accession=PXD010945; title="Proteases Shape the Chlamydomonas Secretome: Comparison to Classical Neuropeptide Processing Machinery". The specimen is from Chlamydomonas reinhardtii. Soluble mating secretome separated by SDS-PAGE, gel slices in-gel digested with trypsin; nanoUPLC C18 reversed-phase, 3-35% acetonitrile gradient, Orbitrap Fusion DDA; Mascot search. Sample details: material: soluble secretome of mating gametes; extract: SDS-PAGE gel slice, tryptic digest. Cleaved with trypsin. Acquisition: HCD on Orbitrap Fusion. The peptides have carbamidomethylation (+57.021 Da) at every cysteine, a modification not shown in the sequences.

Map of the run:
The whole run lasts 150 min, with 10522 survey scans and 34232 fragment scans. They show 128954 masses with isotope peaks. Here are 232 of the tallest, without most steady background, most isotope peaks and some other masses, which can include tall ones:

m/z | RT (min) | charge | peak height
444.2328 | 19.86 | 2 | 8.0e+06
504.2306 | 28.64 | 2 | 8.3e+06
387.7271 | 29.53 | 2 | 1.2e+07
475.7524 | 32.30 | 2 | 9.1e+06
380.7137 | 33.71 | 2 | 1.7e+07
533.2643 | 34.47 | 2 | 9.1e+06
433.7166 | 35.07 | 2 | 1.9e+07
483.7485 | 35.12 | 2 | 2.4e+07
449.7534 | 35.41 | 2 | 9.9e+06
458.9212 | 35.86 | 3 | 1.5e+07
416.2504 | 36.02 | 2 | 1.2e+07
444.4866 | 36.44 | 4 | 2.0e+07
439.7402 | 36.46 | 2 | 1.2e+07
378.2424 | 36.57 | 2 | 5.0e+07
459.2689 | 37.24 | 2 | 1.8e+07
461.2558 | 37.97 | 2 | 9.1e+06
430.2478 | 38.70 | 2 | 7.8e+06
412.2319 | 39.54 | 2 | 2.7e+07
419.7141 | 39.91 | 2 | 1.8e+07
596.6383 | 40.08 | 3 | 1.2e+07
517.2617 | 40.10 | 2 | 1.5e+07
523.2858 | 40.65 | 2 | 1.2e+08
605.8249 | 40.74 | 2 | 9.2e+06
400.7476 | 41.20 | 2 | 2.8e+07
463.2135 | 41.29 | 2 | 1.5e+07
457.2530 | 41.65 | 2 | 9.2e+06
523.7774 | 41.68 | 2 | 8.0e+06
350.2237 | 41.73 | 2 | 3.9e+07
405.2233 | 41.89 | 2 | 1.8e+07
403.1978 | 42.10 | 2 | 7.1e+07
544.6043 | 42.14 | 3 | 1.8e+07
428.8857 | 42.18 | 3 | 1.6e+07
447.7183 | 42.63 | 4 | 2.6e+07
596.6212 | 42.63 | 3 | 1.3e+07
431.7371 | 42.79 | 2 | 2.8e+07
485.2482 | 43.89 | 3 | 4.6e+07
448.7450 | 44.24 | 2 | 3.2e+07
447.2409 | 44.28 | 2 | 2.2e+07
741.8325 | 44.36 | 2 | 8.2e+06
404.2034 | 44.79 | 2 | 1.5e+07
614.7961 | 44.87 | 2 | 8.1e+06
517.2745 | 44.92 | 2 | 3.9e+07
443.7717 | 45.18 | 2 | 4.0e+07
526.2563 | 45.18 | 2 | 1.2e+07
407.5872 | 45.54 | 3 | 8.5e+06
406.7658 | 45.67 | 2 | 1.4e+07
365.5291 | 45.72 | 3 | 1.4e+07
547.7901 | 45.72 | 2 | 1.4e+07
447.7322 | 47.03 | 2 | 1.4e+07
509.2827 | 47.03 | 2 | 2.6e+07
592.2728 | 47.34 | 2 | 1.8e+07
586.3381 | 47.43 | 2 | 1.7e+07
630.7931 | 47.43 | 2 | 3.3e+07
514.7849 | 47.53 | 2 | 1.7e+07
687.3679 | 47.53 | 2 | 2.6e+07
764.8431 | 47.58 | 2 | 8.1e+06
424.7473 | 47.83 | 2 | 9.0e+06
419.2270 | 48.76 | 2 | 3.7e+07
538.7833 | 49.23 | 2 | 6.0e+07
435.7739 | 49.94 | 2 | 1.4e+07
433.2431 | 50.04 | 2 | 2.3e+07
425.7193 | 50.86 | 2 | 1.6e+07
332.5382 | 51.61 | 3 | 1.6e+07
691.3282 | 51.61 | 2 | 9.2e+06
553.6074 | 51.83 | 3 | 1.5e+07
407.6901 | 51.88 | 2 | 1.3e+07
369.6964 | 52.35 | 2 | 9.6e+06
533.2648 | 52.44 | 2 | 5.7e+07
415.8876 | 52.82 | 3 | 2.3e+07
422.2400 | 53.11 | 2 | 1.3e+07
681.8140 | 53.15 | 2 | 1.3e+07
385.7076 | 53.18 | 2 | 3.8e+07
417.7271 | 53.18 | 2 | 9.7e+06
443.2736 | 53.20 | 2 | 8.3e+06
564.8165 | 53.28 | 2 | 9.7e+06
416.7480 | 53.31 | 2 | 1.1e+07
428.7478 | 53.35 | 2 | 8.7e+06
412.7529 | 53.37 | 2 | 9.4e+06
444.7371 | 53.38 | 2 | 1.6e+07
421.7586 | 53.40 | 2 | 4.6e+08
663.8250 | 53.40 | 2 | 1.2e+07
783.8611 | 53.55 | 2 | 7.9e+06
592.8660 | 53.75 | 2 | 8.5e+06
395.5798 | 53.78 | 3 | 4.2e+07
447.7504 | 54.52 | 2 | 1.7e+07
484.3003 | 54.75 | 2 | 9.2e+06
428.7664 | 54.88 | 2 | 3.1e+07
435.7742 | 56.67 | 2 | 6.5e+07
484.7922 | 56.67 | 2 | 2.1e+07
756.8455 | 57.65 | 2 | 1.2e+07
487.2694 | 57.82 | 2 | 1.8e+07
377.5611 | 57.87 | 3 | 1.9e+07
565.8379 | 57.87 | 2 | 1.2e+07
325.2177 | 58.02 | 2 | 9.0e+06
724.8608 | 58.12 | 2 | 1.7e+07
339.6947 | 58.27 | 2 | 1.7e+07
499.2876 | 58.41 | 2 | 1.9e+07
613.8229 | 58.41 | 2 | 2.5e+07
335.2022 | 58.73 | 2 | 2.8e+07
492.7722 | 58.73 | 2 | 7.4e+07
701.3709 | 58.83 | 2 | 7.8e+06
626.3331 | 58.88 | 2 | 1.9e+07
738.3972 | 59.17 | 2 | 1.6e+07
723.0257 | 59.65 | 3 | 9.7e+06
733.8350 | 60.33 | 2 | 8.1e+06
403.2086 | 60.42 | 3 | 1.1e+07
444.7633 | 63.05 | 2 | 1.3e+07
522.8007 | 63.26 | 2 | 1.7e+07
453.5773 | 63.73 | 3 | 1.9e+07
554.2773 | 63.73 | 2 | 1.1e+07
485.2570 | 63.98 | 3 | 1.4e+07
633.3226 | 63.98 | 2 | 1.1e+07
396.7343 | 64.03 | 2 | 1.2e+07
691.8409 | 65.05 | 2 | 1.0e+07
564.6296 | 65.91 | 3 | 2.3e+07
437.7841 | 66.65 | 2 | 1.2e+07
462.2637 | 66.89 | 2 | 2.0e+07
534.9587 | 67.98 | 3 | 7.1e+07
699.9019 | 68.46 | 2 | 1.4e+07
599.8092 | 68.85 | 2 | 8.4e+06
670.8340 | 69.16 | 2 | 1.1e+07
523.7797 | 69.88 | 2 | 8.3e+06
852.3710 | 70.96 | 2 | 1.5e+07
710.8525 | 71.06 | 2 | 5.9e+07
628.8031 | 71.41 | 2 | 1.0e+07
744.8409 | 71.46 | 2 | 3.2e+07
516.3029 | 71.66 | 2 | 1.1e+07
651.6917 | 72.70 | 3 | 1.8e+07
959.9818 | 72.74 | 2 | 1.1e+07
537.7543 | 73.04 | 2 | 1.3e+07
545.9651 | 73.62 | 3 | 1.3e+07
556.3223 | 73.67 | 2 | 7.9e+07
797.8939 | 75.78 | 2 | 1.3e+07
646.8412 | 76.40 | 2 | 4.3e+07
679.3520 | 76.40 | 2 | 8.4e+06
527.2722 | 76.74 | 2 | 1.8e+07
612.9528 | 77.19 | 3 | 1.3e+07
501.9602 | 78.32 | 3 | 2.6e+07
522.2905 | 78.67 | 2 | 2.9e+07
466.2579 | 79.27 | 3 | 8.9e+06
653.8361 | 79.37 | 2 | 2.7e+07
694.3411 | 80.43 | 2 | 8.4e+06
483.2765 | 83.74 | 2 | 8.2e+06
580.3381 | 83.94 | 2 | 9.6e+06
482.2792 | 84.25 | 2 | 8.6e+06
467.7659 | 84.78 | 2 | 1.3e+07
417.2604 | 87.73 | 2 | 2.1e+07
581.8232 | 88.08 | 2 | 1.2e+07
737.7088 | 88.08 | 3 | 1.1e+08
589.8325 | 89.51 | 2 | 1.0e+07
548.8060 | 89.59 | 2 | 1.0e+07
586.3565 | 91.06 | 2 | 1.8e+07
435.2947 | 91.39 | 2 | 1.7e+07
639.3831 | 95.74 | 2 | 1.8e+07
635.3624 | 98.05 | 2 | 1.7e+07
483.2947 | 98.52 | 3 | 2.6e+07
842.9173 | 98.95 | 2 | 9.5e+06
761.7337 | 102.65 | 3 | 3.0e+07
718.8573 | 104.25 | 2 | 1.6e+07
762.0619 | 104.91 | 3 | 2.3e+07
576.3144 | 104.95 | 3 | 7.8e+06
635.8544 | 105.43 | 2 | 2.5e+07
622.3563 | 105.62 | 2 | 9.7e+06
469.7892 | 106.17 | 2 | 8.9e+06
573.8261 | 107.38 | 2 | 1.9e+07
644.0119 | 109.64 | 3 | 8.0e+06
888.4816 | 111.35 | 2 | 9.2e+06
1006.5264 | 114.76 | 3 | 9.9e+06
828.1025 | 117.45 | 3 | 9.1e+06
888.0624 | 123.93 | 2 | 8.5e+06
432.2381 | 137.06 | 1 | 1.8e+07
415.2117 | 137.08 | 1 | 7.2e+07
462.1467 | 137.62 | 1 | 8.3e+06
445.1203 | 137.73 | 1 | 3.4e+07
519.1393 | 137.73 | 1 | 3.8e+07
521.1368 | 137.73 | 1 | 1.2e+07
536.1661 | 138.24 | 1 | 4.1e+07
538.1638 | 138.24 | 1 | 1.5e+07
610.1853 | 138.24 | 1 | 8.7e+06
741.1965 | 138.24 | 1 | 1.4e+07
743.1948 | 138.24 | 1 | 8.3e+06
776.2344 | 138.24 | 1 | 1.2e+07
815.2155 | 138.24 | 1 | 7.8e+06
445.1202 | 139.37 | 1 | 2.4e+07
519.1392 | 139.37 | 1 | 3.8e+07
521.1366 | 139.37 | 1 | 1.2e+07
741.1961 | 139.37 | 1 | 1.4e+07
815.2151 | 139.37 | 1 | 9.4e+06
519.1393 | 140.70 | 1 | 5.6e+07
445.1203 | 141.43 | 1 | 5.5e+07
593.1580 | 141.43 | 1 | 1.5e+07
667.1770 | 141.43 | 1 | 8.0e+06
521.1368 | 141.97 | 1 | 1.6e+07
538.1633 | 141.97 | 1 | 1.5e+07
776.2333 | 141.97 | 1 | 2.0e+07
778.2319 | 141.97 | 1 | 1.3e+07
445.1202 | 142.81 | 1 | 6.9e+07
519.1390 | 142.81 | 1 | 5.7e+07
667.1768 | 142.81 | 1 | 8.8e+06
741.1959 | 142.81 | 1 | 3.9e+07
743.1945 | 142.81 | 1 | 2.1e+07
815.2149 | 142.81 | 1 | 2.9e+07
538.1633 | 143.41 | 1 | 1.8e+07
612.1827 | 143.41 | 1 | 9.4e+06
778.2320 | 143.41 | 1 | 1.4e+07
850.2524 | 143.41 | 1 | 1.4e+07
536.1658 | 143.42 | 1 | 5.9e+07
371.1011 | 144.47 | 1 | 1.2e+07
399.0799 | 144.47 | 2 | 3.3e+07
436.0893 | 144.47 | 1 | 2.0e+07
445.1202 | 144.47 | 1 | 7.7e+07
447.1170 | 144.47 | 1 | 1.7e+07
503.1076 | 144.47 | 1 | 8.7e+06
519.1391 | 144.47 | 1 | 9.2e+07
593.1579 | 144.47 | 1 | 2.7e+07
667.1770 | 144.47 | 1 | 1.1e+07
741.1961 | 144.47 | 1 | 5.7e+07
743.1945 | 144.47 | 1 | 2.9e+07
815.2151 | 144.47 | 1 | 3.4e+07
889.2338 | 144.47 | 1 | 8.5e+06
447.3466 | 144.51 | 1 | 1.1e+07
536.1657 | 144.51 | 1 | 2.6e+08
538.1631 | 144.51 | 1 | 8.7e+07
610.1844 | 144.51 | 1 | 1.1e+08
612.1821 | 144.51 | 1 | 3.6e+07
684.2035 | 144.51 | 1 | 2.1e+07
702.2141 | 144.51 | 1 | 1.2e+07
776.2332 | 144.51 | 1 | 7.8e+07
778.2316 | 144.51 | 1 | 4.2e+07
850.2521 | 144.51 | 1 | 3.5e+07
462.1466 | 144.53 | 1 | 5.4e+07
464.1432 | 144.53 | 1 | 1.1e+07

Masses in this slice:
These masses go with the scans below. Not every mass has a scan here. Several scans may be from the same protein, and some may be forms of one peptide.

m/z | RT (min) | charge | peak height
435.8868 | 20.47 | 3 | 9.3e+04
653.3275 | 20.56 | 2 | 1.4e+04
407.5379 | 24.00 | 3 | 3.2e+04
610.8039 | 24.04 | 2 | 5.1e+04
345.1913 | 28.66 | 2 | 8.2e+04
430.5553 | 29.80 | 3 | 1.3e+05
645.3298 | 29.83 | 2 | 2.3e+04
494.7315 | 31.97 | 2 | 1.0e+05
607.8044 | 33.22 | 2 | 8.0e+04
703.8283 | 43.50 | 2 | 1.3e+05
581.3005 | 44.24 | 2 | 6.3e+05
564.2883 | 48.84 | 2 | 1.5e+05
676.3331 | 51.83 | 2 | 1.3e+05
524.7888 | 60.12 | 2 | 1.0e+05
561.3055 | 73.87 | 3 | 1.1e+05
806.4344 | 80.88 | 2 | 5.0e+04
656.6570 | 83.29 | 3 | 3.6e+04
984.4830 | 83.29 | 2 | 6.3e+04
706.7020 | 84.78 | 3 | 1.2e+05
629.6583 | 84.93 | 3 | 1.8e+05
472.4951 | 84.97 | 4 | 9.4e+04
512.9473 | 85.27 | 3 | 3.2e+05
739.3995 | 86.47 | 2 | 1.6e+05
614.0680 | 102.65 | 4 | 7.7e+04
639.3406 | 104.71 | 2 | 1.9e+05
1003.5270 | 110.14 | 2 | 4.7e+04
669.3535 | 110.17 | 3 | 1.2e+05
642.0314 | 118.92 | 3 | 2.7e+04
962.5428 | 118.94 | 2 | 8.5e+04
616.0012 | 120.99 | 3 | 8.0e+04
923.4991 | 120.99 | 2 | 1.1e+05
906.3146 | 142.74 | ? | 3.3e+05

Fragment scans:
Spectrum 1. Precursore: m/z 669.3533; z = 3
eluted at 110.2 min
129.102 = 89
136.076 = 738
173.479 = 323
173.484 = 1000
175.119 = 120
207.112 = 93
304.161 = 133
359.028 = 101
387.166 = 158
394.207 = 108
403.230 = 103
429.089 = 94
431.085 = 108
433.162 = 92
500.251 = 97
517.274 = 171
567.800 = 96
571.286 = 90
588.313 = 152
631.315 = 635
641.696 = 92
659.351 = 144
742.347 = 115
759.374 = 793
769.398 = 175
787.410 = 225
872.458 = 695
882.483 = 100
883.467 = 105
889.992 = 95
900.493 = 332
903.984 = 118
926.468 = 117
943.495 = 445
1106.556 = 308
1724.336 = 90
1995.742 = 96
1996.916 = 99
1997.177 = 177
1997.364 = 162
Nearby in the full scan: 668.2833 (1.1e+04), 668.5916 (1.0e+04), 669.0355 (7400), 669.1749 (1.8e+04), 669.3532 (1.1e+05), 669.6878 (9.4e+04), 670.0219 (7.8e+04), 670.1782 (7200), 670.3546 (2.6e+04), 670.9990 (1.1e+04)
Peaks accounted for:
175.119: y1
304.161: y2
403.230: y3
631.315: y5
759.374: y6
872.458: y7
943.495: y8
1106.556: y9
903.984: y17 2+
517.274: b5
588.313: b6
659.351: b7
787.410: b9
900.493: b10
742.347: y6-NH3
926.468: y8-NH3
387.166: b4-NH3
500.251: b5-NH3
571.286: b6-NH3
769.398: b9-H2O
882.483: b10-H2O
883.467: b10-NH3
136.076: immonium Y
Rank 1: QAGFLAAAGLYALQNNVER
How sure: 0.99
Other contenders: none close

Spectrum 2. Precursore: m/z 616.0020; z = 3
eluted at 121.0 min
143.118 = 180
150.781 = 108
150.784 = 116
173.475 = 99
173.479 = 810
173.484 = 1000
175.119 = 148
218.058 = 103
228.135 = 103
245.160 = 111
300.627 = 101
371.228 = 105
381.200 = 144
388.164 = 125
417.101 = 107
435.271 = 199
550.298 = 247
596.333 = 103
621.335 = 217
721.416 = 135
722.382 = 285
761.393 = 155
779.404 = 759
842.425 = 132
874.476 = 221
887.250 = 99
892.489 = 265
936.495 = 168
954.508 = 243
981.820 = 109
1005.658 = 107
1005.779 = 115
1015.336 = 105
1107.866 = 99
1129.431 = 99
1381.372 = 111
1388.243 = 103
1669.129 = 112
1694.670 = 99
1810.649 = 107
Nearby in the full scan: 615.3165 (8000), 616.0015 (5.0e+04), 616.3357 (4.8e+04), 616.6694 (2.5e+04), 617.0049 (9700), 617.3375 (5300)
Peaks accounted for:
175.119: y1
435.271: y3
550.298: y4
621.335: y5
722.382: y6
779.404: y7
892.489: y8
228.135: b3
388.164: b4
954.508: b10
761.393: y7-H2O
381.200: y7-H2O 2+
874.476: y8-H2O
936.495: b10-H2O
143.118: a2
218.058: int. GC
371.228: int. GSLL
Rank 1: GLGCPVGSLLLGTADFIR
How sure: 0.99
Other contenders: none close

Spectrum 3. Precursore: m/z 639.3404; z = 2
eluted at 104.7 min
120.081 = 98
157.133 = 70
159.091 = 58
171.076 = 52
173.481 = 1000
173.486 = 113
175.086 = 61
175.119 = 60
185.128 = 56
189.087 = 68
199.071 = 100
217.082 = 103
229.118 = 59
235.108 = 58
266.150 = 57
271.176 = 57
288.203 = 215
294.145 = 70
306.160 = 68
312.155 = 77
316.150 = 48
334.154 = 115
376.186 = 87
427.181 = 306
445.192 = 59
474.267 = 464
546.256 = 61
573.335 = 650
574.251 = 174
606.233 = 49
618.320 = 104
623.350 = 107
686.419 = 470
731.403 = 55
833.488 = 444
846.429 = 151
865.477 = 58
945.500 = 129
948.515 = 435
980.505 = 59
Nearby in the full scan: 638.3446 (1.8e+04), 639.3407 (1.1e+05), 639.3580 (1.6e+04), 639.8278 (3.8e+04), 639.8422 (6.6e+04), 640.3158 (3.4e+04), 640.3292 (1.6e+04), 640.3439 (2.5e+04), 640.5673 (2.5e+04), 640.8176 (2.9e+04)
Peaks accounted for:
175.119: y1
288.203: y2
474.267: y4
573.335: y5
686.419: y6
833.488: y7
948.515: y8
217.082: b2
445.192: b4
271.176: y2-NH3
199.071: b2-H2O
312.155: b3-H2O
427.181: b4-H2O
574.251: b5-H2O
189.087: a2
229.118: int. ID
316.150: int. SID
376.186: int. IDF
120.081: immonium F
Rank 1: ESIDFLVGEIR
How sure: 0.99
Other contenders: none close
Probably mixed in: FWVDLGADSLR (2+, m/z 639.83): b2 334.154, y6 618.320, y7 731.403, y8 846.429, y9 945.500

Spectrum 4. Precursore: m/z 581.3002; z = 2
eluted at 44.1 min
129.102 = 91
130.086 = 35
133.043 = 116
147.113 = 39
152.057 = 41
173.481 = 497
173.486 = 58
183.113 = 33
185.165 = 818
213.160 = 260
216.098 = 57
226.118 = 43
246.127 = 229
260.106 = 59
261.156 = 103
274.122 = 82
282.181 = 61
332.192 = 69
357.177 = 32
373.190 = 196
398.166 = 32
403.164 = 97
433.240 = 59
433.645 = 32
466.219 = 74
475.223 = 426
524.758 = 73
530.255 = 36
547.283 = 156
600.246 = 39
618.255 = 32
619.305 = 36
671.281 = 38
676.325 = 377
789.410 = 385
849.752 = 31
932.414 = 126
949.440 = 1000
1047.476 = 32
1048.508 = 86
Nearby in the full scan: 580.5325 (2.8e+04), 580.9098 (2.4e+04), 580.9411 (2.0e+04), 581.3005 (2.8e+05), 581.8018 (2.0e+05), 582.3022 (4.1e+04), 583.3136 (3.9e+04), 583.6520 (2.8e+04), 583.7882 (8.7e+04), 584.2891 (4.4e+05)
Peaks accounted for:
147.113: y1
261.156: y2
332.192: y3
433.240: y4
547.283: y5
676.325: y6
789.410: y7
949.440: y8
475.223: y8 2+
1048.508: y9
524.758: y9 2+
213.160: b2
373.190: b3
129.102: y1-H2O
130.086: y1-NH3
530.255: y5-NH3
932.414: y8-NH3
466.219: y8-H2O 2+
185.165: a2
216.098: int. NT
246.127: int. CL-CO
260.106: int. VC
274.122: int. CL
357.177: int. LEN
403.164: int. CLE
133.043: immonium C(cam)
Rank 1: LVCLENTANK
How sure: 0.99
Other contenders: none close

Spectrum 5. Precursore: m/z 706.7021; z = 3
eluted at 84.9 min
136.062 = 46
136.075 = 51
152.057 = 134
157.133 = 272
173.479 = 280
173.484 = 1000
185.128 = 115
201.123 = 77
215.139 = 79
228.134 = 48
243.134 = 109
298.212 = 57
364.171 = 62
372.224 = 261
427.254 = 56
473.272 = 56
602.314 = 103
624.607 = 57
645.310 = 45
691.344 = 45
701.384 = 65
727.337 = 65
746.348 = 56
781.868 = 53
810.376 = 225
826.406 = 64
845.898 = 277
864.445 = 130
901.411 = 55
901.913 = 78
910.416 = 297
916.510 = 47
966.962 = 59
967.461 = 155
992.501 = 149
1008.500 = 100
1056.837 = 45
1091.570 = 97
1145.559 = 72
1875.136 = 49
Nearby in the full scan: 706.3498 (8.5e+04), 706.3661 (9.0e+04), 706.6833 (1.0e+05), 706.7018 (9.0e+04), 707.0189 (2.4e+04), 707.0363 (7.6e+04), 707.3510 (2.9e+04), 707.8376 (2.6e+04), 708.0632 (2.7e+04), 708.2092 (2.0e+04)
Peaks accounted for:
372.224: y4
473.272: y5
602.314: y6
701.384: y7
864.445: y8
992.501: y9
1091.570: y10
201.123: b2
228.134: y5-H2O 2+
136.075: immonium Y
Rank 1: VTPTSGGVNNVVQYVETPAGK selected as M+1
How sure: 0.90
Other contenders: none close

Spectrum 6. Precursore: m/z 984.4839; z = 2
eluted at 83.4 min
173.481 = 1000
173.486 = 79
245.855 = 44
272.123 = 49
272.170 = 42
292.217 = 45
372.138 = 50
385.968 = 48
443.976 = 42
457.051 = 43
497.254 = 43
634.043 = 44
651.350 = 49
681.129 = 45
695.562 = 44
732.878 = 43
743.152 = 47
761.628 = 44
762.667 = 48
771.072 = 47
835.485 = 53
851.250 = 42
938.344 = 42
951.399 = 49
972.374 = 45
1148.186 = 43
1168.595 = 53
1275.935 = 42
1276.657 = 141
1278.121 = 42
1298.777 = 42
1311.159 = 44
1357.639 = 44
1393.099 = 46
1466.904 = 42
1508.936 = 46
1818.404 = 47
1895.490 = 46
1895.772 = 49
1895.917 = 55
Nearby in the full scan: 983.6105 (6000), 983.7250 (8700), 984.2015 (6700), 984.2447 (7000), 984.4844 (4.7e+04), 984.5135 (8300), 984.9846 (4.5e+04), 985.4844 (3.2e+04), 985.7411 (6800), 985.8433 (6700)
Peaks accounted for:
1276.657: y12
272.123: b3
Rank 1: EAALFCPSGTM(+15.99)TNQIAIK
How sure: 0.60
Other contenders: anything else (0.40)

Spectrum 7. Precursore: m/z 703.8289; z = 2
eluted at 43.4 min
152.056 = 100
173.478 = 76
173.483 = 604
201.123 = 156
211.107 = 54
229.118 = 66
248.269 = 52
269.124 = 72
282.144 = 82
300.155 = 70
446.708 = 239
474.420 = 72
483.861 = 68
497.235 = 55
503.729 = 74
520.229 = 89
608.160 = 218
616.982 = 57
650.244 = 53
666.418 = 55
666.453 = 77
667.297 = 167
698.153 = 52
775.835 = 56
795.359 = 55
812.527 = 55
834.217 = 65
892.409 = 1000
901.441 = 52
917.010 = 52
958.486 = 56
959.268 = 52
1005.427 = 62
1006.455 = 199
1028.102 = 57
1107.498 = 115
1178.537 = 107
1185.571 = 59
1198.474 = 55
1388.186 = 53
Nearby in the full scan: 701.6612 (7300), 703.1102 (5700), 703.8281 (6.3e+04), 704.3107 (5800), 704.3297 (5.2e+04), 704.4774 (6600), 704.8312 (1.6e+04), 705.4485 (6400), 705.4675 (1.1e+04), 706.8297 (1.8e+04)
Peaks accounted for:
520.229: y4
667.297: y5
795.359: y6
892.409: y7
446.708: y7 2+
1006.455: y8
503.729: y8 2+
1107.498: y9
1178.537: y10
229.118: b2
300.155: b3
211.107: b2-H2O
282.144: b3-H2O
497.235: b5-H2O
201.123: a2
Rank 1: EVATNPQFNACR
How sure: 0.99
Other contenders: none close

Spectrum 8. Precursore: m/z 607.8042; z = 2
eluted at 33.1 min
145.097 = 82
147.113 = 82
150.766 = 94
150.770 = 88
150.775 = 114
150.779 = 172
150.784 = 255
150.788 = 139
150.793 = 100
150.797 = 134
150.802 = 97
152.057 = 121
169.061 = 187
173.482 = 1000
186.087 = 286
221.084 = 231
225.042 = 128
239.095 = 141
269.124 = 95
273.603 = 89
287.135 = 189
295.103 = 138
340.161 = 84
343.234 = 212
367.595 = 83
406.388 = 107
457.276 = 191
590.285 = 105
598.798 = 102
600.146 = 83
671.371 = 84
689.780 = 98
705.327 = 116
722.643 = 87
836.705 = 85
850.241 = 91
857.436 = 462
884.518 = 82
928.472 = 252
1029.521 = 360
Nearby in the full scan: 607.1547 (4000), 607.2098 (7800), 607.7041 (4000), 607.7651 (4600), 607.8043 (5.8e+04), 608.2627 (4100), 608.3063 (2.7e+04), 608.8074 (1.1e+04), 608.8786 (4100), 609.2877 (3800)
Peaks accounted for:
147.113: y1
343.234: y3
457.276: y4
671.371: y6
857.436: y8
928.472: y9
1029.521: y10
186.087: b2
287.135: b3
169.061: b2-NH3
269.124: b3-H2O
340.161: b4-H2O
598.798: prec-H2O 2+
Rank 1: GQTAGEVDNPVK
How sure: 0.99
Other contenders: none close

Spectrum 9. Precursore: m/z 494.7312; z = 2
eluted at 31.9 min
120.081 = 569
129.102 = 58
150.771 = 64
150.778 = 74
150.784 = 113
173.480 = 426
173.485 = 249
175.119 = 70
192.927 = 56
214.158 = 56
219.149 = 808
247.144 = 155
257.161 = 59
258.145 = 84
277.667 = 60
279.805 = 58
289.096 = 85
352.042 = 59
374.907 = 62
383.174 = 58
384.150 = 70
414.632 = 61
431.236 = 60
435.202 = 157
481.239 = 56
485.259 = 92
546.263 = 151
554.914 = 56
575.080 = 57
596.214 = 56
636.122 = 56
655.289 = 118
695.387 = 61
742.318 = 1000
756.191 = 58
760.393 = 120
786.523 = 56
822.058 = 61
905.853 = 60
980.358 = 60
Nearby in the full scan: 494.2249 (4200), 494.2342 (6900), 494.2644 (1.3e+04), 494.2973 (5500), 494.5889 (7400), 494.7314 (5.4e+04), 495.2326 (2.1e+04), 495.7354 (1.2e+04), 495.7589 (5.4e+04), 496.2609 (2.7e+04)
Peaks accounted for:
435.202: y3
655.289: y5
742.318: y6
247.144: b2
129.102: y1-H2O
257.161: y2-H2O
258.145: y2-NH3
219.149: a2
289.096: int. CQ
120.081: immonium F
Rank 1: FVSGYCQK
How sure: 0.90
Other contenders: none close

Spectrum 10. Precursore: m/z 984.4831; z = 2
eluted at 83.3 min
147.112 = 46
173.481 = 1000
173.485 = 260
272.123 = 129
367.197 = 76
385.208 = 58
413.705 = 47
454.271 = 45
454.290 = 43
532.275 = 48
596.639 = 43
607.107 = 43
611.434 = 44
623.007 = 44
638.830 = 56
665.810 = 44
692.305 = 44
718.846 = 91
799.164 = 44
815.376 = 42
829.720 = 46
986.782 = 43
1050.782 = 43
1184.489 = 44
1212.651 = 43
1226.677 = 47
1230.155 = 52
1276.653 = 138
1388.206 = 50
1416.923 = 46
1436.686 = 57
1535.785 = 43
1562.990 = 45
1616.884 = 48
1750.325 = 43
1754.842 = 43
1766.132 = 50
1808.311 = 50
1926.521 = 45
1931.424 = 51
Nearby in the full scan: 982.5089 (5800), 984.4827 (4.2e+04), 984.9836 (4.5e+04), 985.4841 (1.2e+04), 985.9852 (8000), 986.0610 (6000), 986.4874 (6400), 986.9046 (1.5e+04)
Peaks accounted for:
147.112: y1
1276.653: y12
638.830: y12 2+
1436.686: y13
718.846: y13 2+
272.123: b3
385.208: b4
532.275: b5
692.305: b6
1212.651: y12-CH4SO
367.197: b4-H2O
Rank 1: EAALFCPSGTM(+15.99)TNQIAIK
How sure: 0.90
Other contenders: none close

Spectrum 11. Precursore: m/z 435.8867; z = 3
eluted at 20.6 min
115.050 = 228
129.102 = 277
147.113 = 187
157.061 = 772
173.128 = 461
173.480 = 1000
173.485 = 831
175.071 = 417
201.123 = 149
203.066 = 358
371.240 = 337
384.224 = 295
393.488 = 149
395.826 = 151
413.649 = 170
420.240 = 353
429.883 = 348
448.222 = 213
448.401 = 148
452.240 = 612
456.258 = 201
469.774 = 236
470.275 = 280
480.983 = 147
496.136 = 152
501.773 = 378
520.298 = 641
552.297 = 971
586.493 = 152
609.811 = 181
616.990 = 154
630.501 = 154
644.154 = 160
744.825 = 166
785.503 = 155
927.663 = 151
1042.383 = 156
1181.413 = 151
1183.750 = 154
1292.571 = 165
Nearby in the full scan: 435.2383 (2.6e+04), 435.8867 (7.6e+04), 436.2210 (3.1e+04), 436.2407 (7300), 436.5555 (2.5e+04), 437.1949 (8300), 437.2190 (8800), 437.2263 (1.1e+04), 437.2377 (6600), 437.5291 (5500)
Peaks accounted for:
147.113: y1
448.222: y4
452.240: y8 2+
501.773: y9 2+
552.297: y10 2+
609.811: y11 2+
203.066: b2
129.102: y1-H2O
384.224: y4-CH4SO
420.240: y8-CH4SO 2+
469.774: y9-CH4SO 2+
520.298: y10-CH4SO 2+
175.071: a2
429.883: prec-H2O 3+
456.258: int. TRPT
470.275: y9-CH4SO 2+ 13C
Rank 1: SDTVTRPTPGM(+15.99)K
How sure: 0.99
Other contenders: none close

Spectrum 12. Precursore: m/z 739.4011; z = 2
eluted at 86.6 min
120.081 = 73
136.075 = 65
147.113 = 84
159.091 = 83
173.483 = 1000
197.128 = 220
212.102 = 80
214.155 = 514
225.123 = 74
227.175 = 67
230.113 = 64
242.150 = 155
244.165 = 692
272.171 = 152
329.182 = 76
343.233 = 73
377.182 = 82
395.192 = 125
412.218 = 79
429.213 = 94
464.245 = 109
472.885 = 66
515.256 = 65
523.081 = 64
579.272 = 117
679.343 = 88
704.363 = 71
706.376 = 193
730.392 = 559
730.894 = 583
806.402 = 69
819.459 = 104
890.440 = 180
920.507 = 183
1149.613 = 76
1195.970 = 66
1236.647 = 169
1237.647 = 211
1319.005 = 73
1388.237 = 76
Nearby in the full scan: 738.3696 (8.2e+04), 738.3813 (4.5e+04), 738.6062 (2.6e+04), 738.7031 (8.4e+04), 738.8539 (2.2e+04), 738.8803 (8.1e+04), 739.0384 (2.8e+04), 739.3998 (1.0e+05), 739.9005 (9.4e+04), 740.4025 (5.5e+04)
Peaks accounted for:
147.113: y1
244.165: y2
343.233: y3
706.376: y6
819.459: y7
920.507: y8
1149.613: y10
1236.647: y11
242.150: b2
329.182: b3
225.123: b2-NH3
412.218: b4-H2O
214.155: a2
730.392: prec-H2O 2+
197.128: int. VP
212.102: int. TQ-H2O
230.113: int. TQ
120.081: immonium F
730.894: prec-H2O 2+ 13C
1237.647: y11 13C
Rank 1: QLSTQTLSFEVPK
How sure: 0.99
Other contenders: none close

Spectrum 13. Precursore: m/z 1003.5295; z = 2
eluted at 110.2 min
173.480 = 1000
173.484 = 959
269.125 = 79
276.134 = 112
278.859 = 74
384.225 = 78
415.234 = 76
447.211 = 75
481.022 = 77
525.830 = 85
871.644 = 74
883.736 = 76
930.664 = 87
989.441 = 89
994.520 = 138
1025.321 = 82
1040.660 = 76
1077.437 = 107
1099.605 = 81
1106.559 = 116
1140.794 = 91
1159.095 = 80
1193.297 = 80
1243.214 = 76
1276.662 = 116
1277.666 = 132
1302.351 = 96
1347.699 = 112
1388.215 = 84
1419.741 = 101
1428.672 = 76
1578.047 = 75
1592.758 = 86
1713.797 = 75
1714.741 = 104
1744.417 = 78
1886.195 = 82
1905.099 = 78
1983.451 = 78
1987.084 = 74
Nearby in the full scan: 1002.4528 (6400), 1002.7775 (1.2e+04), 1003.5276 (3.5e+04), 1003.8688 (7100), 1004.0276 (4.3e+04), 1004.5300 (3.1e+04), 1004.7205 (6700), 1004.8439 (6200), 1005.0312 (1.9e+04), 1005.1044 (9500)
Peaks accounted for:
1106.559: y9
1276.662: y11
1347.699: y12
994.520: prec-H2O 2+
1277.666: y11 13C
Rank 1: QAGFLAAAGLYALQNNVER
How sure: 0.60
Other contenders: anything else (0.40)

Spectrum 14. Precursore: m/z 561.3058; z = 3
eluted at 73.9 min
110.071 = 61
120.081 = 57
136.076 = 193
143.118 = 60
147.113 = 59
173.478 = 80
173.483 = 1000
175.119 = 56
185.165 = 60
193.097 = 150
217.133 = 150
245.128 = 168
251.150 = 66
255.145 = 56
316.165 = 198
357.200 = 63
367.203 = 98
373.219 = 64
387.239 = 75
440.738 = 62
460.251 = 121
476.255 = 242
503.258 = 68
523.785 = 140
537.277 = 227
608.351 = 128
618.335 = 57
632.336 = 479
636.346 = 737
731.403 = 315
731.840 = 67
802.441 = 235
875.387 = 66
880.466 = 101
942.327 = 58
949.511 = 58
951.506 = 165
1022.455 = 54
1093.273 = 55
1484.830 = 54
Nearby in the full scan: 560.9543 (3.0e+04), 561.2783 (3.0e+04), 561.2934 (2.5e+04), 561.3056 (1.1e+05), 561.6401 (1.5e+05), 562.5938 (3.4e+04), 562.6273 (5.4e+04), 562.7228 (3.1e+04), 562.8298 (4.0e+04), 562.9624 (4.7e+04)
Peaks accounted for:
175.119: y1
373.219: y3
460.251: y4
632.336: y6
731.403: y7
802.441: y8
949.511: y9
523.785: y10 2+
251.150: b2
537.277: b6
636.346: b7
367.203: b8 2+
880.466: b9
440.738: b9 2+
951.506: b10
476.255: b10 2+
255.145: y2-NH3
357.200: y7-H2O 2+
618.335: b7-H2O
608.351: a7
217.133: int. PF-CO
245.128: int. PF
316.165: int. PFA
110.071: immonium H
120.081: immonium F
Rank 1: HLAASGVPFAVATSTPR
How sure: 0.99
Other contenders: none close

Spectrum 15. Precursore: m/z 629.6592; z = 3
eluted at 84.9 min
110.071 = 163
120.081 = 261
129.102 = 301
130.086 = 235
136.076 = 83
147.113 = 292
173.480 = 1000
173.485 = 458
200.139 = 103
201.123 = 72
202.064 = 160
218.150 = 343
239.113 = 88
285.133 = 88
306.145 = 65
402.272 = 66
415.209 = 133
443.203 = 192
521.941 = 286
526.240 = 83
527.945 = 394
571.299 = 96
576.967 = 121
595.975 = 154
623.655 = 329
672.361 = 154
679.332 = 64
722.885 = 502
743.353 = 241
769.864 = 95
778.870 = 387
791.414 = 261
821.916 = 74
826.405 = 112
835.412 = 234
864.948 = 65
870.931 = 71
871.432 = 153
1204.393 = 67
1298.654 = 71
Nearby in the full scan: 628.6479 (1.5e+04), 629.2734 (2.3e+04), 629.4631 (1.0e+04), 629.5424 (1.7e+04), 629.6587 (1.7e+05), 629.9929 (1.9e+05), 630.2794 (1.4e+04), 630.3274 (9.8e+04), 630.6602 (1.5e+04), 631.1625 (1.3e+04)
Peaks accounted for:
147.113: y1
218.150: y2
402.272: y4
672.361: y12 2+
722.885: y13 2+
791.414: y14 2+
527.945: y14 3+
864.948: y15 2+
576.967: y15 3+
595.975: y16 3+
306.145: b3
443.203: b4
743.353: b13 2+
778.870: b14 2+
835.412: b15 2+
870.931: b16 2+
129.102: y1-H2O
130.086: y1-NH3
200.139: y2-H2O
201.123: y2-NH3
526.240: b5-H2O
769.864: b14-H2O 2+
826.405: b15-H2O 2+
415.209: a4
623.655: prec-H2O 3+
239.113: int. HT
285.133: int. FH
110.071: immonium H
120.081: immonium F
Rank 1: TGFHTVEEALRDEALAK
How sure: 0.99
Other contenders: none close

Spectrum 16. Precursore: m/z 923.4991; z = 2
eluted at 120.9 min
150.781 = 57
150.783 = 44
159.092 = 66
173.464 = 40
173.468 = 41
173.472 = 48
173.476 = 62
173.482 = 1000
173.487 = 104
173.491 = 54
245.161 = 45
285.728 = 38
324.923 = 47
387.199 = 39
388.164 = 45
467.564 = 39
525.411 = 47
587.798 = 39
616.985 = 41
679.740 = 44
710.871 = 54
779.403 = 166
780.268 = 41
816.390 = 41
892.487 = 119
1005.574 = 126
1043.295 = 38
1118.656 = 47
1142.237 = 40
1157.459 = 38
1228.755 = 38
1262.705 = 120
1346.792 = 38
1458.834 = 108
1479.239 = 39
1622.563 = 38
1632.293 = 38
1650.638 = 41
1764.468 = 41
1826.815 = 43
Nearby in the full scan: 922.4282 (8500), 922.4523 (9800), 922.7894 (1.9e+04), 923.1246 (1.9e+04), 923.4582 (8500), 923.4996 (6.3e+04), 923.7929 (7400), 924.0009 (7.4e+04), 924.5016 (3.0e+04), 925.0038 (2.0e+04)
The same neutral mass as scan 2, at another charge and at about the same time. The peaks in common include scan 2's b4, y7 and y8.
Peaks accounted for:
779.403: y7
892.487: y8
1005.574: y9
1118.656: y10
1262.705: y12
1458.834: y14
388.164: b4
Rank 1: GLGCPVGSLLLGTADFIR
How sure: 0.90
Other contenders: none close

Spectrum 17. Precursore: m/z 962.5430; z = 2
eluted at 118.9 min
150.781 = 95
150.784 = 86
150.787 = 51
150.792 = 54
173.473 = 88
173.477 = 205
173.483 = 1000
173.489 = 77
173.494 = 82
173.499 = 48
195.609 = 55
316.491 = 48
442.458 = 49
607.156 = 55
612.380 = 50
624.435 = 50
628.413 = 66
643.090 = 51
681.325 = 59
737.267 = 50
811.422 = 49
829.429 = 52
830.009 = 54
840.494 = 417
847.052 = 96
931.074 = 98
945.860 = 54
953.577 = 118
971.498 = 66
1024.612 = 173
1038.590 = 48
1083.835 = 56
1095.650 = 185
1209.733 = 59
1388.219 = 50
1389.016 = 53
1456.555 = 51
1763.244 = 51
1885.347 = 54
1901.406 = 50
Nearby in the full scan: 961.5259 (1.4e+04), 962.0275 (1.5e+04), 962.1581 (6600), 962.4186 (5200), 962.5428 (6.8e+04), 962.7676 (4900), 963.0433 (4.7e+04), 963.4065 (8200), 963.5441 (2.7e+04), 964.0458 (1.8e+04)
Peaks accounted for:
628.413: y5
840.494: y7
953.577: y8
1024.612: y9
1095.650: y10
829.429: b8
971.498: b10
811.422: b8-H2O
Rank 1: GVLTESEIAAIPDLINLR
How sure: 0.90
Other contenders: none close

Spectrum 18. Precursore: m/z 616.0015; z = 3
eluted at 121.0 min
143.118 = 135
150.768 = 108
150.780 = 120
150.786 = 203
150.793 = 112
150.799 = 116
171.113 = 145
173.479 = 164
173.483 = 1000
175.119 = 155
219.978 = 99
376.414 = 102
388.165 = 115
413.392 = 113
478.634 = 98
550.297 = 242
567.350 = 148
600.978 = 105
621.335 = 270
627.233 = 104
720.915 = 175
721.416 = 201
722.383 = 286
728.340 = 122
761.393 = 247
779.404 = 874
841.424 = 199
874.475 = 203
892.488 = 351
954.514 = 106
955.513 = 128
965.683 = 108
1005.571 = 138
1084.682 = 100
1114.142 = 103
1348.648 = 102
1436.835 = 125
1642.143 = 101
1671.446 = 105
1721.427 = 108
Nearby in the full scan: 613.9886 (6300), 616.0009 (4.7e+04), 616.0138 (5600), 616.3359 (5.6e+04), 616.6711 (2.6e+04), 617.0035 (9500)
The same neutral mass as scan 16, at another charge and at about the same time. Shared peaks include scan 16's b4, y7, y8 and y9.
Peaks accounted for:
175.119: y1
550.297: y4
621.335: y5
722.383: y6
779.404: y7
892.488: y8
1005.571: y9
171.113: b2
388.165: b4
728.340: b8
841.424: b9
954.514: b10
761.393: y7-H2O
874.475: y8-H2O
720.915: y14-H2O 2+
143.118: a2
567.350: int. PVGSLL
721.416: y14-H2O 2+ 13C
Rank 1: GLGCPVGSLLLGTADFIR
How sure: 0.99
Other contenders: none close

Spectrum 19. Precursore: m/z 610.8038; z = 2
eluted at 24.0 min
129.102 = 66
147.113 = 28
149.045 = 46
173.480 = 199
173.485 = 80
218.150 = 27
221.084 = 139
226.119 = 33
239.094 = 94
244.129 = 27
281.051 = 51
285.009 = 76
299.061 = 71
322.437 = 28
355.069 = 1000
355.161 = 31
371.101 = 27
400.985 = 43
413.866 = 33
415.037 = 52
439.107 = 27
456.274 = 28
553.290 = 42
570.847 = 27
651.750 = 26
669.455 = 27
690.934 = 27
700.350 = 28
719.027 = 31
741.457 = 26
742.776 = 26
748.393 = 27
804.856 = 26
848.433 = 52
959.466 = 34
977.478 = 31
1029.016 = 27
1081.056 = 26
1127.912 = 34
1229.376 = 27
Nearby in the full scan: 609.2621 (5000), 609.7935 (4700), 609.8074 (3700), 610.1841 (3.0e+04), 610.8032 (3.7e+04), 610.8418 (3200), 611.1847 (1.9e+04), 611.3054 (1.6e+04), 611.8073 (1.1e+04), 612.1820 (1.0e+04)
Peaks accounted for:
147.113: y1
218.150: y2
848.433: y8
977.478: y9
553.290: y10 2+
244.129: b2
129.102: y1-H2O
959.466: y9-H2O
226.119: b2-H2O
355.161: b3-H2O
Rank 1: DKETSEALEAK
How sure: 0.90
Other contenders: none close

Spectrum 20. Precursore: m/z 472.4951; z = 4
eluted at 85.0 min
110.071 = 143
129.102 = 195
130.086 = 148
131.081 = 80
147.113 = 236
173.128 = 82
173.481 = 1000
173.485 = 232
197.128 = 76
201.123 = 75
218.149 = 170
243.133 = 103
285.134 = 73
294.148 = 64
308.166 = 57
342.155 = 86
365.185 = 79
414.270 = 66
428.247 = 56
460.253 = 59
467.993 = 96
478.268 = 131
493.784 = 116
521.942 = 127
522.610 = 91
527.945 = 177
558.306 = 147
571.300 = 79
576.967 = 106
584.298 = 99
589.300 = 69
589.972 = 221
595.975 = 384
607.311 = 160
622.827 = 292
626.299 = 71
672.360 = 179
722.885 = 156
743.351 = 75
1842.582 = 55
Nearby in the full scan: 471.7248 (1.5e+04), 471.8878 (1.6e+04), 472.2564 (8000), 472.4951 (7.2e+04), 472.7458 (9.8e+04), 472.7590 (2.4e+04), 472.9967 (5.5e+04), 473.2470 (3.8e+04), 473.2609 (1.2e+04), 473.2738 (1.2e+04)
The same neutral mass as scan 15, in a different charge state and at about the same time. The peaks in common include scan 15's b13 2+, y1, y2, y12 2+, y13 2+, y14 3+, y15 3+ and y16 3+.
Peaks accounted for:
147.113: y1
218.149: y2
493.784: y9 2+
558.306: y10 2+
622.827: y11 2+
672.360: y12 2+
722.885: y13 2+
527.945: y14 3+
576.967: y15 3+
595.975: y16 3+
743.351: b13 2+
129.102: y1-H2O
130.086: y1-NH3
201.123: y2-NH3
131.081: a2
467.993: prec-H2O 4+
285.134: int. FH
342.155: int. GFH
110.071: immonium H
Rank 1: TGFHTVEEALRDEALAK
How sure: 0.99
Other contenders: none close

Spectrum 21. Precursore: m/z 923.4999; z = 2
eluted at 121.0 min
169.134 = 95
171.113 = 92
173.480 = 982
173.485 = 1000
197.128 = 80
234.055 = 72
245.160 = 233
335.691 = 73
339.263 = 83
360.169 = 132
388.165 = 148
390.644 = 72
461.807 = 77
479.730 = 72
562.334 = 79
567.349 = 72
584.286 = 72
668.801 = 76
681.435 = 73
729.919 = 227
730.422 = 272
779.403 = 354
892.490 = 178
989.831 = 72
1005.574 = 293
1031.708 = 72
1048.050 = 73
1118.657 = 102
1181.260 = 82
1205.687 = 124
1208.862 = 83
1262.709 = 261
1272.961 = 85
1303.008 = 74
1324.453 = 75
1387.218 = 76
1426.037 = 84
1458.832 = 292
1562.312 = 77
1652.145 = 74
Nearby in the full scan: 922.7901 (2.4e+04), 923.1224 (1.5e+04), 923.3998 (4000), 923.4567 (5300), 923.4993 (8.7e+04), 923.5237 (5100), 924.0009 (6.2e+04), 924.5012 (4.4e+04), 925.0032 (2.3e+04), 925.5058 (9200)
Same neutral mass as scan 2, at another charge and at about the same time. Shared peaks include that scan's b4, y7 and y8.
Peaks accounted for:
779.403: y7
892.490: y8
1005.574: y9
1118.657: y10
1205.687: y11
1262.709: y12
1458.832: y14
729.919: y14 2+
171.113: b2
388.165: b4
584.286: b6
360.169: a4
567.349: int. PVGSLL
730.422: y14 2+ 13C
Rank 1: GLGCPVGSLLLGTADFIR
How sure: 0.90
Other contenders: none close

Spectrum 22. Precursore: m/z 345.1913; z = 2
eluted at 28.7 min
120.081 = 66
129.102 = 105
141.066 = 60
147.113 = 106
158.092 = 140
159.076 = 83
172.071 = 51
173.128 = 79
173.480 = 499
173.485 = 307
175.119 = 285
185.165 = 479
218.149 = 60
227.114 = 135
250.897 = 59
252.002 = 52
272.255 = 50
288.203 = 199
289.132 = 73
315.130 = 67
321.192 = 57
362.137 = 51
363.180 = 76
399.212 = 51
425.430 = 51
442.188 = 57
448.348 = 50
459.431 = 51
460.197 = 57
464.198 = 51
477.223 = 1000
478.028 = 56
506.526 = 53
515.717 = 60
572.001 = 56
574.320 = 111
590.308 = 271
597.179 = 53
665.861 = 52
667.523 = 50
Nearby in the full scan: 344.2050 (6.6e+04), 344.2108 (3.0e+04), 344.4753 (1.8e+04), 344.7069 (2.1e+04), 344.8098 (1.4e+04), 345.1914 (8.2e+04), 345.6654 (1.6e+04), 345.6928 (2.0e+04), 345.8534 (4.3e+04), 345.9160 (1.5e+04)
Peaks accounted for:
175.119: y1
363.180: y3
477.223: y5
590.308: y6
158.092: y1-NH3
289.132: y2-NH3
460.197: y5-NH3
185.165: a2
172.071: int. GGG
Rank 1: VLGGGMR
How sure: 0.85
Other contenders: anything else (0.15)

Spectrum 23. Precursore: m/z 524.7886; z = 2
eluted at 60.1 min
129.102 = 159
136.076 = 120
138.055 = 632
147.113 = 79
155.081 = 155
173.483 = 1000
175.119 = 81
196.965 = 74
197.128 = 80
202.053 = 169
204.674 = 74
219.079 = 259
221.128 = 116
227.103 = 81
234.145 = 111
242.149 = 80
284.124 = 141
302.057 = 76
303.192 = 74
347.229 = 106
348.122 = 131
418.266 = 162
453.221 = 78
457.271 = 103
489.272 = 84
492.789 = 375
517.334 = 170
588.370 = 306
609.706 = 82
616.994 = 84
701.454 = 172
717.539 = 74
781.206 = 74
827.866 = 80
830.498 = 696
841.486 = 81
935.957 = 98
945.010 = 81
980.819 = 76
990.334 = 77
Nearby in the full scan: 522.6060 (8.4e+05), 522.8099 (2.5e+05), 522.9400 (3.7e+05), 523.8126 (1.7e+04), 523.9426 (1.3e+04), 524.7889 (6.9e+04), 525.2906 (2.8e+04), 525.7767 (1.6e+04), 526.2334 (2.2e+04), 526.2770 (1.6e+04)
Peaks accounted for:
147.113: y1
234.145: y2
347.229: y3
418.266: y4
517.334: y5
588.370: y6
701.454: y7
830.498: y8
489.272: y9 2+
219.079: b2
348.122: b3
129.102: y1-H2O
457.271: y9-CH4SO 2+
155.081: b2-CH4SO
284.124: b3-CH4SO
492.789: prec-CH4SO 2+
242.149: int. AVA
Rank 1: AM(+15.99)ELAVALSK
How sure: 0.99
Other contenders: none close

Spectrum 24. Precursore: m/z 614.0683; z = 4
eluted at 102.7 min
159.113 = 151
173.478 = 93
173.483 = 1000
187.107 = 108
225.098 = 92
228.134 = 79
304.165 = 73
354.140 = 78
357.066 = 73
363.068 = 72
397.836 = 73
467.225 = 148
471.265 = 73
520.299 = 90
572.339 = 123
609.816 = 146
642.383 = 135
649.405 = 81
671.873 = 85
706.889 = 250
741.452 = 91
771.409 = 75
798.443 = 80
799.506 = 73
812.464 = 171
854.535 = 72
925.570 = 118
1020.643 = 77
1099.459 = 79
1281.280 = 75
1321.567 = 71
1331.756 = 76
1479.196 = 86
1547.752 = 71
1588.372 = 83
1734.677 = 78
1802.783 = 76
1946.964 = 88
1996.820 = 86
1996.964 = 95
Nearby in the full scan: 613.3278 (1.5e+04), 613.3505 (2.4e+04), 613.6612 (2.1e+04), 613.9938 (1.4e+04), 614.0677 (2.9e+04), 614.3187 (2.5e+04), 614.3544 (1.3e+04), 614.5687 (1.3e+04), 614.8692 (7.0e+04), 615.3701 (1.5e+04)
Peaks accounted for:
572.339: y6
706.889: y13 2+
771.409: y14 2+
225.098: b2
354.140: b3
467.225: b4
609.816: prec-NH3 4+
Rank 1: SHELLSSGTEACVFHIIPGSLAK
How sure: 0.90
Other contenders: none close

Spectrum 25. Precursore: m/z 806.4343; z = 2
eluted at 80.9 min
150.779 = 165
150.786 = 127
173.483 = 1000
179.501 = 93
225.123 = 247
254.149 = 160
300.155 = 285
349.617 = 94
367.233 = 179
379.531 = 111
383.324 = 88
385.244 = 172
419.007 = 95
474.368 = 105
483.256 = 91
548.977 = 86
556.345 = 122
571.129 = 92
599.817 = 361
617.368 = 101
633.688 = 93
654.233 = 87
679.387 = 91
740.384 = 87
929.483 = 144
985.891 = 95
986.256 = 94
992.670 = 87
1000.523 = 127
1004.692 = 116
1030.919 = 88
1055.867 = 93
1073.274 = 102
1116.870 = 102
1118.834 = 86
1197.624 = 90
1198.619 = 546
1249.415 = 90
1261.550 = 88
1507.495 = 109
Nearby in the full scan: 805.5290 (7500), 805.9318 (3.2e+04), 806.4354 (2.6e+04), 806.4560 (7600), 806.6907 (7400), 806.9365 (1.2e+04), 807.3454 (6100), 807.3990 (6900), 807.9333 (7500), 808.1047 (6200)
Peaks accounted for:
556.345: y6
929.483: y9
1000.523: y10
1198.619: y12
599.817: y12 2+
300.155: b3
225.123: b2-H2O
483.256: int. PTANV
Rank 1: ELGIPTANVCPAAVAK selected as M+1
How sure: 0.90
Other contenders: none close

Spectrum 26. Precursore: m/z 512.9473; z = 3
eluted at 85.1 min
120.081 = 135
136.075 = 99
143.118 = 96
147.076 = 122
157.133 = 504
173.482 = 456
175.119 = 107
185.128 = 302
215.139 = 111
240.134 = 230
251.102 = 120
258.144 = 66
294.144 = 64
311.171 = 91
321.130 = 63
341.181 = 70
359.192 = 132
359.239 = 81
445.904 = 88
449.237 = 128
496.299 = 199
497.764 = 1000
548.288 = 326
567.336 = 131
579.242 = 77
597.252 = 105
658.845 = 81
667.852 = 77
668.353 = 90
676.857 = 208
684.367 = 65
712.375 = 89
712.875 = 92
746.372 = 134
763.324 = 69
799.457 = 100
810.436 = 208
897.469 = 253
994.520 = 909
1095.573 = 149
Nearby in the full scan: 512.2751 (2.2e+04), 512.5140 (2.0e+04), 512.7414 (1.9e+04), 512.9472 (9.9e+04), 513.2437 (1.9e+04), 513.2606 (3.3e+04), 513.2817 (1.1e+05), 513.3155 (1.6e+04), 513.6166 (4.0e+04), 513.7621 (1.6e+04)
Peaks accounted for:
175.119: y1
359.239: y3
712.375: y12 2+
712.875: y12 2+ 13C
Rank 1: LQAWLHDSQVALR
How sure: 0.20
Other contenders: LAQWLHDSQVALR (0.10); anything else (0.70)
The order of two neighbouring residues is in doubt.

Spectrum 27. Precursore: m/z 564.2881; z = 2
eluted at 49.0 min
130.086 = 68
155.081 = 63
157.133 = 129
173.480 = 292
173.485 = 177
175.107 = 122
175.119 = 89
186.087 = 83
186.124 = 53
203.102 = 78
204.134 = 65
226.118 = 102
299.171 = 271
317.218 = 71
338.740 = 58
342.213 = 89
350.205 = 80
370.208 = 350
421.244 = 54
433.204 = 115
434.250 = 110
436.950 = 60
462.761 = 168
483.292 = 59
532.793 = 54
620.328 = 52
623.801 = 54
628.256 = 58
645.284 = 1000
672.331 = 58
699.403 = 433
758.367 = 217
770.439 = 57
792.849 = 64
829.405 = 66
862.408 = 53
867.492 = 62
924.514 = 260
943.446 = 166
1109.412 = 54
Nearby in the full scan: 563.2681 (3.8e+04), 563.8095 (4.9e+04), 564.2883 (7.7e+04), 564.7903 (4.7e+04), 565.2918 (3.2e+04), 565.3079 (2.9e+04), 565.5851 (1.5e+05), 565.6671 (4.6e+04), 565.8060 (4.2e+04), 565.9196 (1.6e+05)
Peaks accounted for:
175.119: y1
433.204: y3
645.284: y5
758.367: y6
829.405: y7
943.446: y8
299.171: b3
370.208: b4
483.292: b5
628.256: y5-NH3
157.133: a2
342.213: a4
186.087: int. NA
Rank 1: ALNAIPDEER
How sure: 0.99
Other contenders: none close

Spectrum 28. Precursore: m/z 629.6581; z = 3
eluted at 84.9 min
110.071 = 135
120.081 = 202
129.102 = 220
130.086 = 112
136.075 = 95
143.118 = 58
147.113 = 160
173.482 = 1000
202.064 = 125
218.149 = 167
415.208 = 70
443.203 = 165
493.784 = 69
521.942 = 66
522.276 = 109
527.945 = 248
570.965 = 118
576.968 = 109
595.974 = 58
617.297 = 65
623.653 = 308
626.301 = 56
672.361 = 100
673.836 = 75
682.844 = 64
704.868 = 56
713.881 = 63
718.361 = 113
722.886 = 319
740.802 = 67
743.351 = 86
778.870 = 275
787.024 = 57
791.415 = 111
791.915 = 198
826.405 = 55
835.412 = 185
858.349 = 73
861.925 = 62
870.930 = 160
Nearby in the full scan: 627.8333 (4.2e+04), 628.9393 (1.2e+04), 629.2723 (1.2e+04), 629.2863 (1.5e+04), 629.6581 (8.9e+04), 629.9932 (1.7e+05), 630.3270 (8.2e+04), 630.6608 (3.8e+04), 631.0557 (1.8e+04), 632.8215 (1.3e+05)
Same neutral mass as scan 20, in a different charge state and at about the same time. Shared peaks include scan 20's y1, y2, y9 2+, y12 2+, y13 2+, y14 3+, y15 3+ and y16 3+.
Peaks accounted for:
147.113: y1
218.149: y2
493.784: y9 2+
672.361: y12 2+
722.886: y13 2+
791.415: y14 2+
527.945: y14 3+
576.968: y15 3+
595.974: y16 3+
443.203: b4
743.351: b13 2+
778.870: b14 2+
835.412: b15 2+
870.930: b16 2+
129.102: y1-H2O
130.086: y1-NH3
713.881: y13-H2O 2+
826.405: b15-H2O 2+
861.925: b16-H2O 2+
415.208: a4
623.653: prec-H2O 3+
110.071: immonium H
120.081: immonium F
791.915: y14 2+ 13C
Rank 1: TGFHTVEEALRDEALAK
How sure: 0.99
Other contenders: none close

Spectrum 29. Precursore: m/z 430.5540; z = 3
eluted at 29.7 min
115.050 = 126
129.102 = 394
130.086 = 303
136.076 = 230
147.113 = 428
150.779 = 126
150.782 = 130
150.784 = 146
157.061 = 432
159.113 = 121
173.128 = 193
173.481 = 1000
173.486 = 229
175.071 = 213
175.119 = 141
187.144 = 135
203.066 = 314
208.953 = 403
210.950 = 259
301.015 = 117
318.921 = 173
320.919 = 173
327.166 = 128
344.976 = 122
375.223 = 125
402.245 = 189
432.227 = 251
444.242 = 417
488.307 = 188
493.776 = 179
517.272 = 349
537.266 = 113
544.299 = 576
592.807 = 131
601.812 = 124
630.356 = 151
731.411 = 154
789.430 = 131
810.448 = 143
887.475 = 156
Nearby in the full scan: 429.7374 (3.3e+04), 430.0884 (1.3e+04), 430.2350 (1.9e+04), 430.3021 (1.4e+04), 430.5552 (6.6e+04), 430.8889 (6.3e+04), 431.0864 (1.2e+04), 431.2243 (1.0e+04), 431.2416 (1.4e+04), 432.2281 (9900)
Against scan 11, this peptide measures about 16.00 Da lighter. The peaks in common include that scan's b2 and y1. Moved by the same mass, divided by the ion's charge: that scan's y4 to 432.227, y8 2+ to 444.242, y9 2+ to 493.776, y10 2+ to 544.299, y11 2+ to 601.812.
Peaks accounted for:
147.113: y1
432.227: y4
887.475: y8
444.242: y8 2+
493.776: y9 2+
544.299: y10 2+
601.812: y11 2+
203.066: b2
129.102: y1-H2O
130.086: y1-NH3
592.807: y11-H2O 2+
175.071: a2
Rank 1: SDTVTRPTPGMK
How sure: 0.99
Other contenders: none close

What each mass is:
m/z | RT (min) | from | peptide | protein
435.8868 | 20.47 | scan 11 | SDTVTRPTPGM(+15.99)K | Aromatic amino acid beta-eliminating lyase/threonine aldolase domain-containing protein (A8ICF1)
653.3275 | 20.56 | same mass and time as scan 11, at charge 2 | SDTVTRPTPGM(+15.99)K | Aromatic amino acid beta-eliminating lyase/threonine aldolase domain-containing protein (A8ICF1)
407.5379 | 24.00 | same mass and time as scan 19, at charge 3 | DKETSEALEAK | Uncharacterized protein (A8J927)
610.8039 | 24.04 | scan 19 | DKETSEALEAK | Uncharacterized protein (A8J927)
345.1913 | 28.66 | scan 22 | VLGGGMR | Aromatic amino acid beta-eliminating lyase/threonine aldolase domain-containing protein (A8ICF1)
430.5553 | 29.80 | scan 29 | SDTVTRPTPGMK | Aromatic amino acid beta-eliminating lyase/threonine aldolase domain-containing protein (A8ICF1)
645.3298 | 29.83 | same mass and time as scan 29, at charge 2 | SDTVTRPTPGMK | Aromatic amino acid beta-eliminating lyase/threonine aldolase domain-containing protein (A8ICF1)
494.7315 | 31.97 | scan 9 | FVSGYCQK | Aminoglycoside phosphotransferase domain-containing protein (A0A2K3DK39)
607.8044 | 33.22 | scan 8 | GQTAGEVDNPVK | riboflavin kinase (A8IM09)
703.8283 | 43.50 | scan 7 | EVATNPQFNACR | Aminoglycoside phosphotransferase domain-containing protein (A0A2K3DK39)
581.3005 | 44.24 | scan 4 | LVCLENTANK | Aromatic amino acid beta-eliminating lyase/threonine aldolase domain-containing protein (A8ICF1)
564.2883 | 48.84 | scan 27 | ALNAIPDEER | Uncharacterized protein (A8J927)
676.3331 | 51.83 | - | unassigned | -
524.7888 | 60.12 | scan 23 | AM(+15.99)ELAVALSK | Aminoglycoside phosphotransferase domain-containing protein (A0A2K3DK39)
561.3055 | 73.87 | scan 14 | HLAASGVPFAVATSTPR | riboflavin kinase (A8IM09)
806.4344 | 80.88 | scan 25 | ELGIPTANVCPAAVAK selected as M+1 | riboflavin kinase (A8IM09)
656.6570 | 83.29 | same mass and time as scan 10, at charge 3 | EAALFCPSGTM(+15.99)TNQIAIK | Aromatic amino acid beta-eliminating lyase/threonine aldolase domain-containing protein (A8ICF1)
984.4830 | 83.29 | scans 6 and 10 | EAALFCPSGTM(+15.99)TNQIAIK | Aromatic amino acid beta-eliminating lyase/threonine aldolase domain-containing protein (A8ICF1)
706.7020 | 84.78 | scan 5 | VTPTSGGVNNVVQYVETPAGK selected as M+1 | Aminoglycoside phosphotransferase domain-containing protein (A0A2K3DK39)
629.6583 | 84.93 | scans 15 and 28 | TGFHTVEEALRDEALAK | Aminoglycoside phosphotransferase domain-containing protein (A0A2K3DK39)
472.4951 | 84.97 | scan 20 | TGFHTVEEALRDEALAK | Aminoglycoside phosphotransferase domain-containing protein (A0A2K3DK39)
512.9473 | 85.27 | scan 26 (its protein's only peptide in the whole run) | LQAWLHDSQVALR (only a guess) | Ion transport domain-containing protein (A0A2K3D4X4), if the peptide is right (rests on one peptide)
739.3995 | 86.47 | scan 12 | QLSTQTLSFEVPK | Aminoglycoside phosphotransferase domain-containing protein (A0A2K3DK39)
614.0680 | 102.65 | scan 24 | SHELLSSGTEACVFHIIPGSLAK | Aminoglycoside phosphotransferase domain-containing protein (A0A2K3DK39)
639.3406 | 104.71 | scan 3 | ESIDFLVGEIR | Aminoglycoside phosphotransferase domain-containing protein (A0A2K3DK39)
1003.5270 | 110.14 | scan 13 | QAGFLAAAGLYALQNNVER (uncertain) | Aromatic amino acid beta-eliminating lyase/threonine aldolase domain-containing protein (A8ICF1), if the peptide is right
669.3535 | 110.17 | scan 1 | QAGFLAAAGLYALQNNVER | Aromatic amino acid beta-eliminating lyase/threonine aldolase domain-containing protein (A8ICF1)
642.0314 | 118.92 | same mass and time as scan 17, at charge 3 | GVLTESEIAAIPDLINLR | Aminoglycoside phosphotransferase domain-containing protein (A0A2K3DK39)
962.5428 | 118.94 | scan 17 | GVLTESEIAAIPDLINLR | Aminoglycoside phosphotransferase domain-containing protein (A0A2K3DK39)
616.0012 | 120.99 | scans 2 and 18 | GLGCPVGSLLLGTADFIR | Aromatic amino acid beta-eliminating lyase/threonine aldolase domain-containing protein (A8ICF1)
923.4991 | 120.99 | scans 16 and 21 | GLGCPVGSLLLGTADFIR | Aromatic amino acid beta-eliminating lyase/threonine aldolase domain-containing protein (A8ICF1)
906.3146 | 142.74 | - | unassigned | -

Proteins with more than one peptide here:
- Scans 1, 2, 4, 10, 11, 16, 18, 21, 22 and 29: 6 peptides of Aromatic amino acid beta-eliminating lyase/threonine aldolase domain-containing protein (CHLRE_10g423550v5, A8ICF1). These scans cover residues 19-30, 63-80, 144-153, 213-230 and 238-263 of its 412 residues. Scans 6 and 13 may belong here too.
- Scans 3, 5, 7, 9, 12, 15, 17, 20, 23, 24 and 28: 9 peptides of Aminoglycoside phosphotransferase domain-containing protein (CHLRE_07g334350v5, A0A2K3DK39). These scans cover residues 41-57, 67-87, 112-124, 133-155, 209-231, 281-290 and 304-329 of its 386 residues.
- Scans 8, 14 and 25: 3 peptides of riboflavin kinase (CHLRE_06g311600v5, A8IM09). These scans cover residues 2-13, 105-121 and 277-292 of its 421 residues.
- Scans 19 and 27: 2 peptides of Uncharacterized protein (CHLRE_06g278169v5, A8J927). These scans cover residues 33-42 and 191-201 of its 505 residues.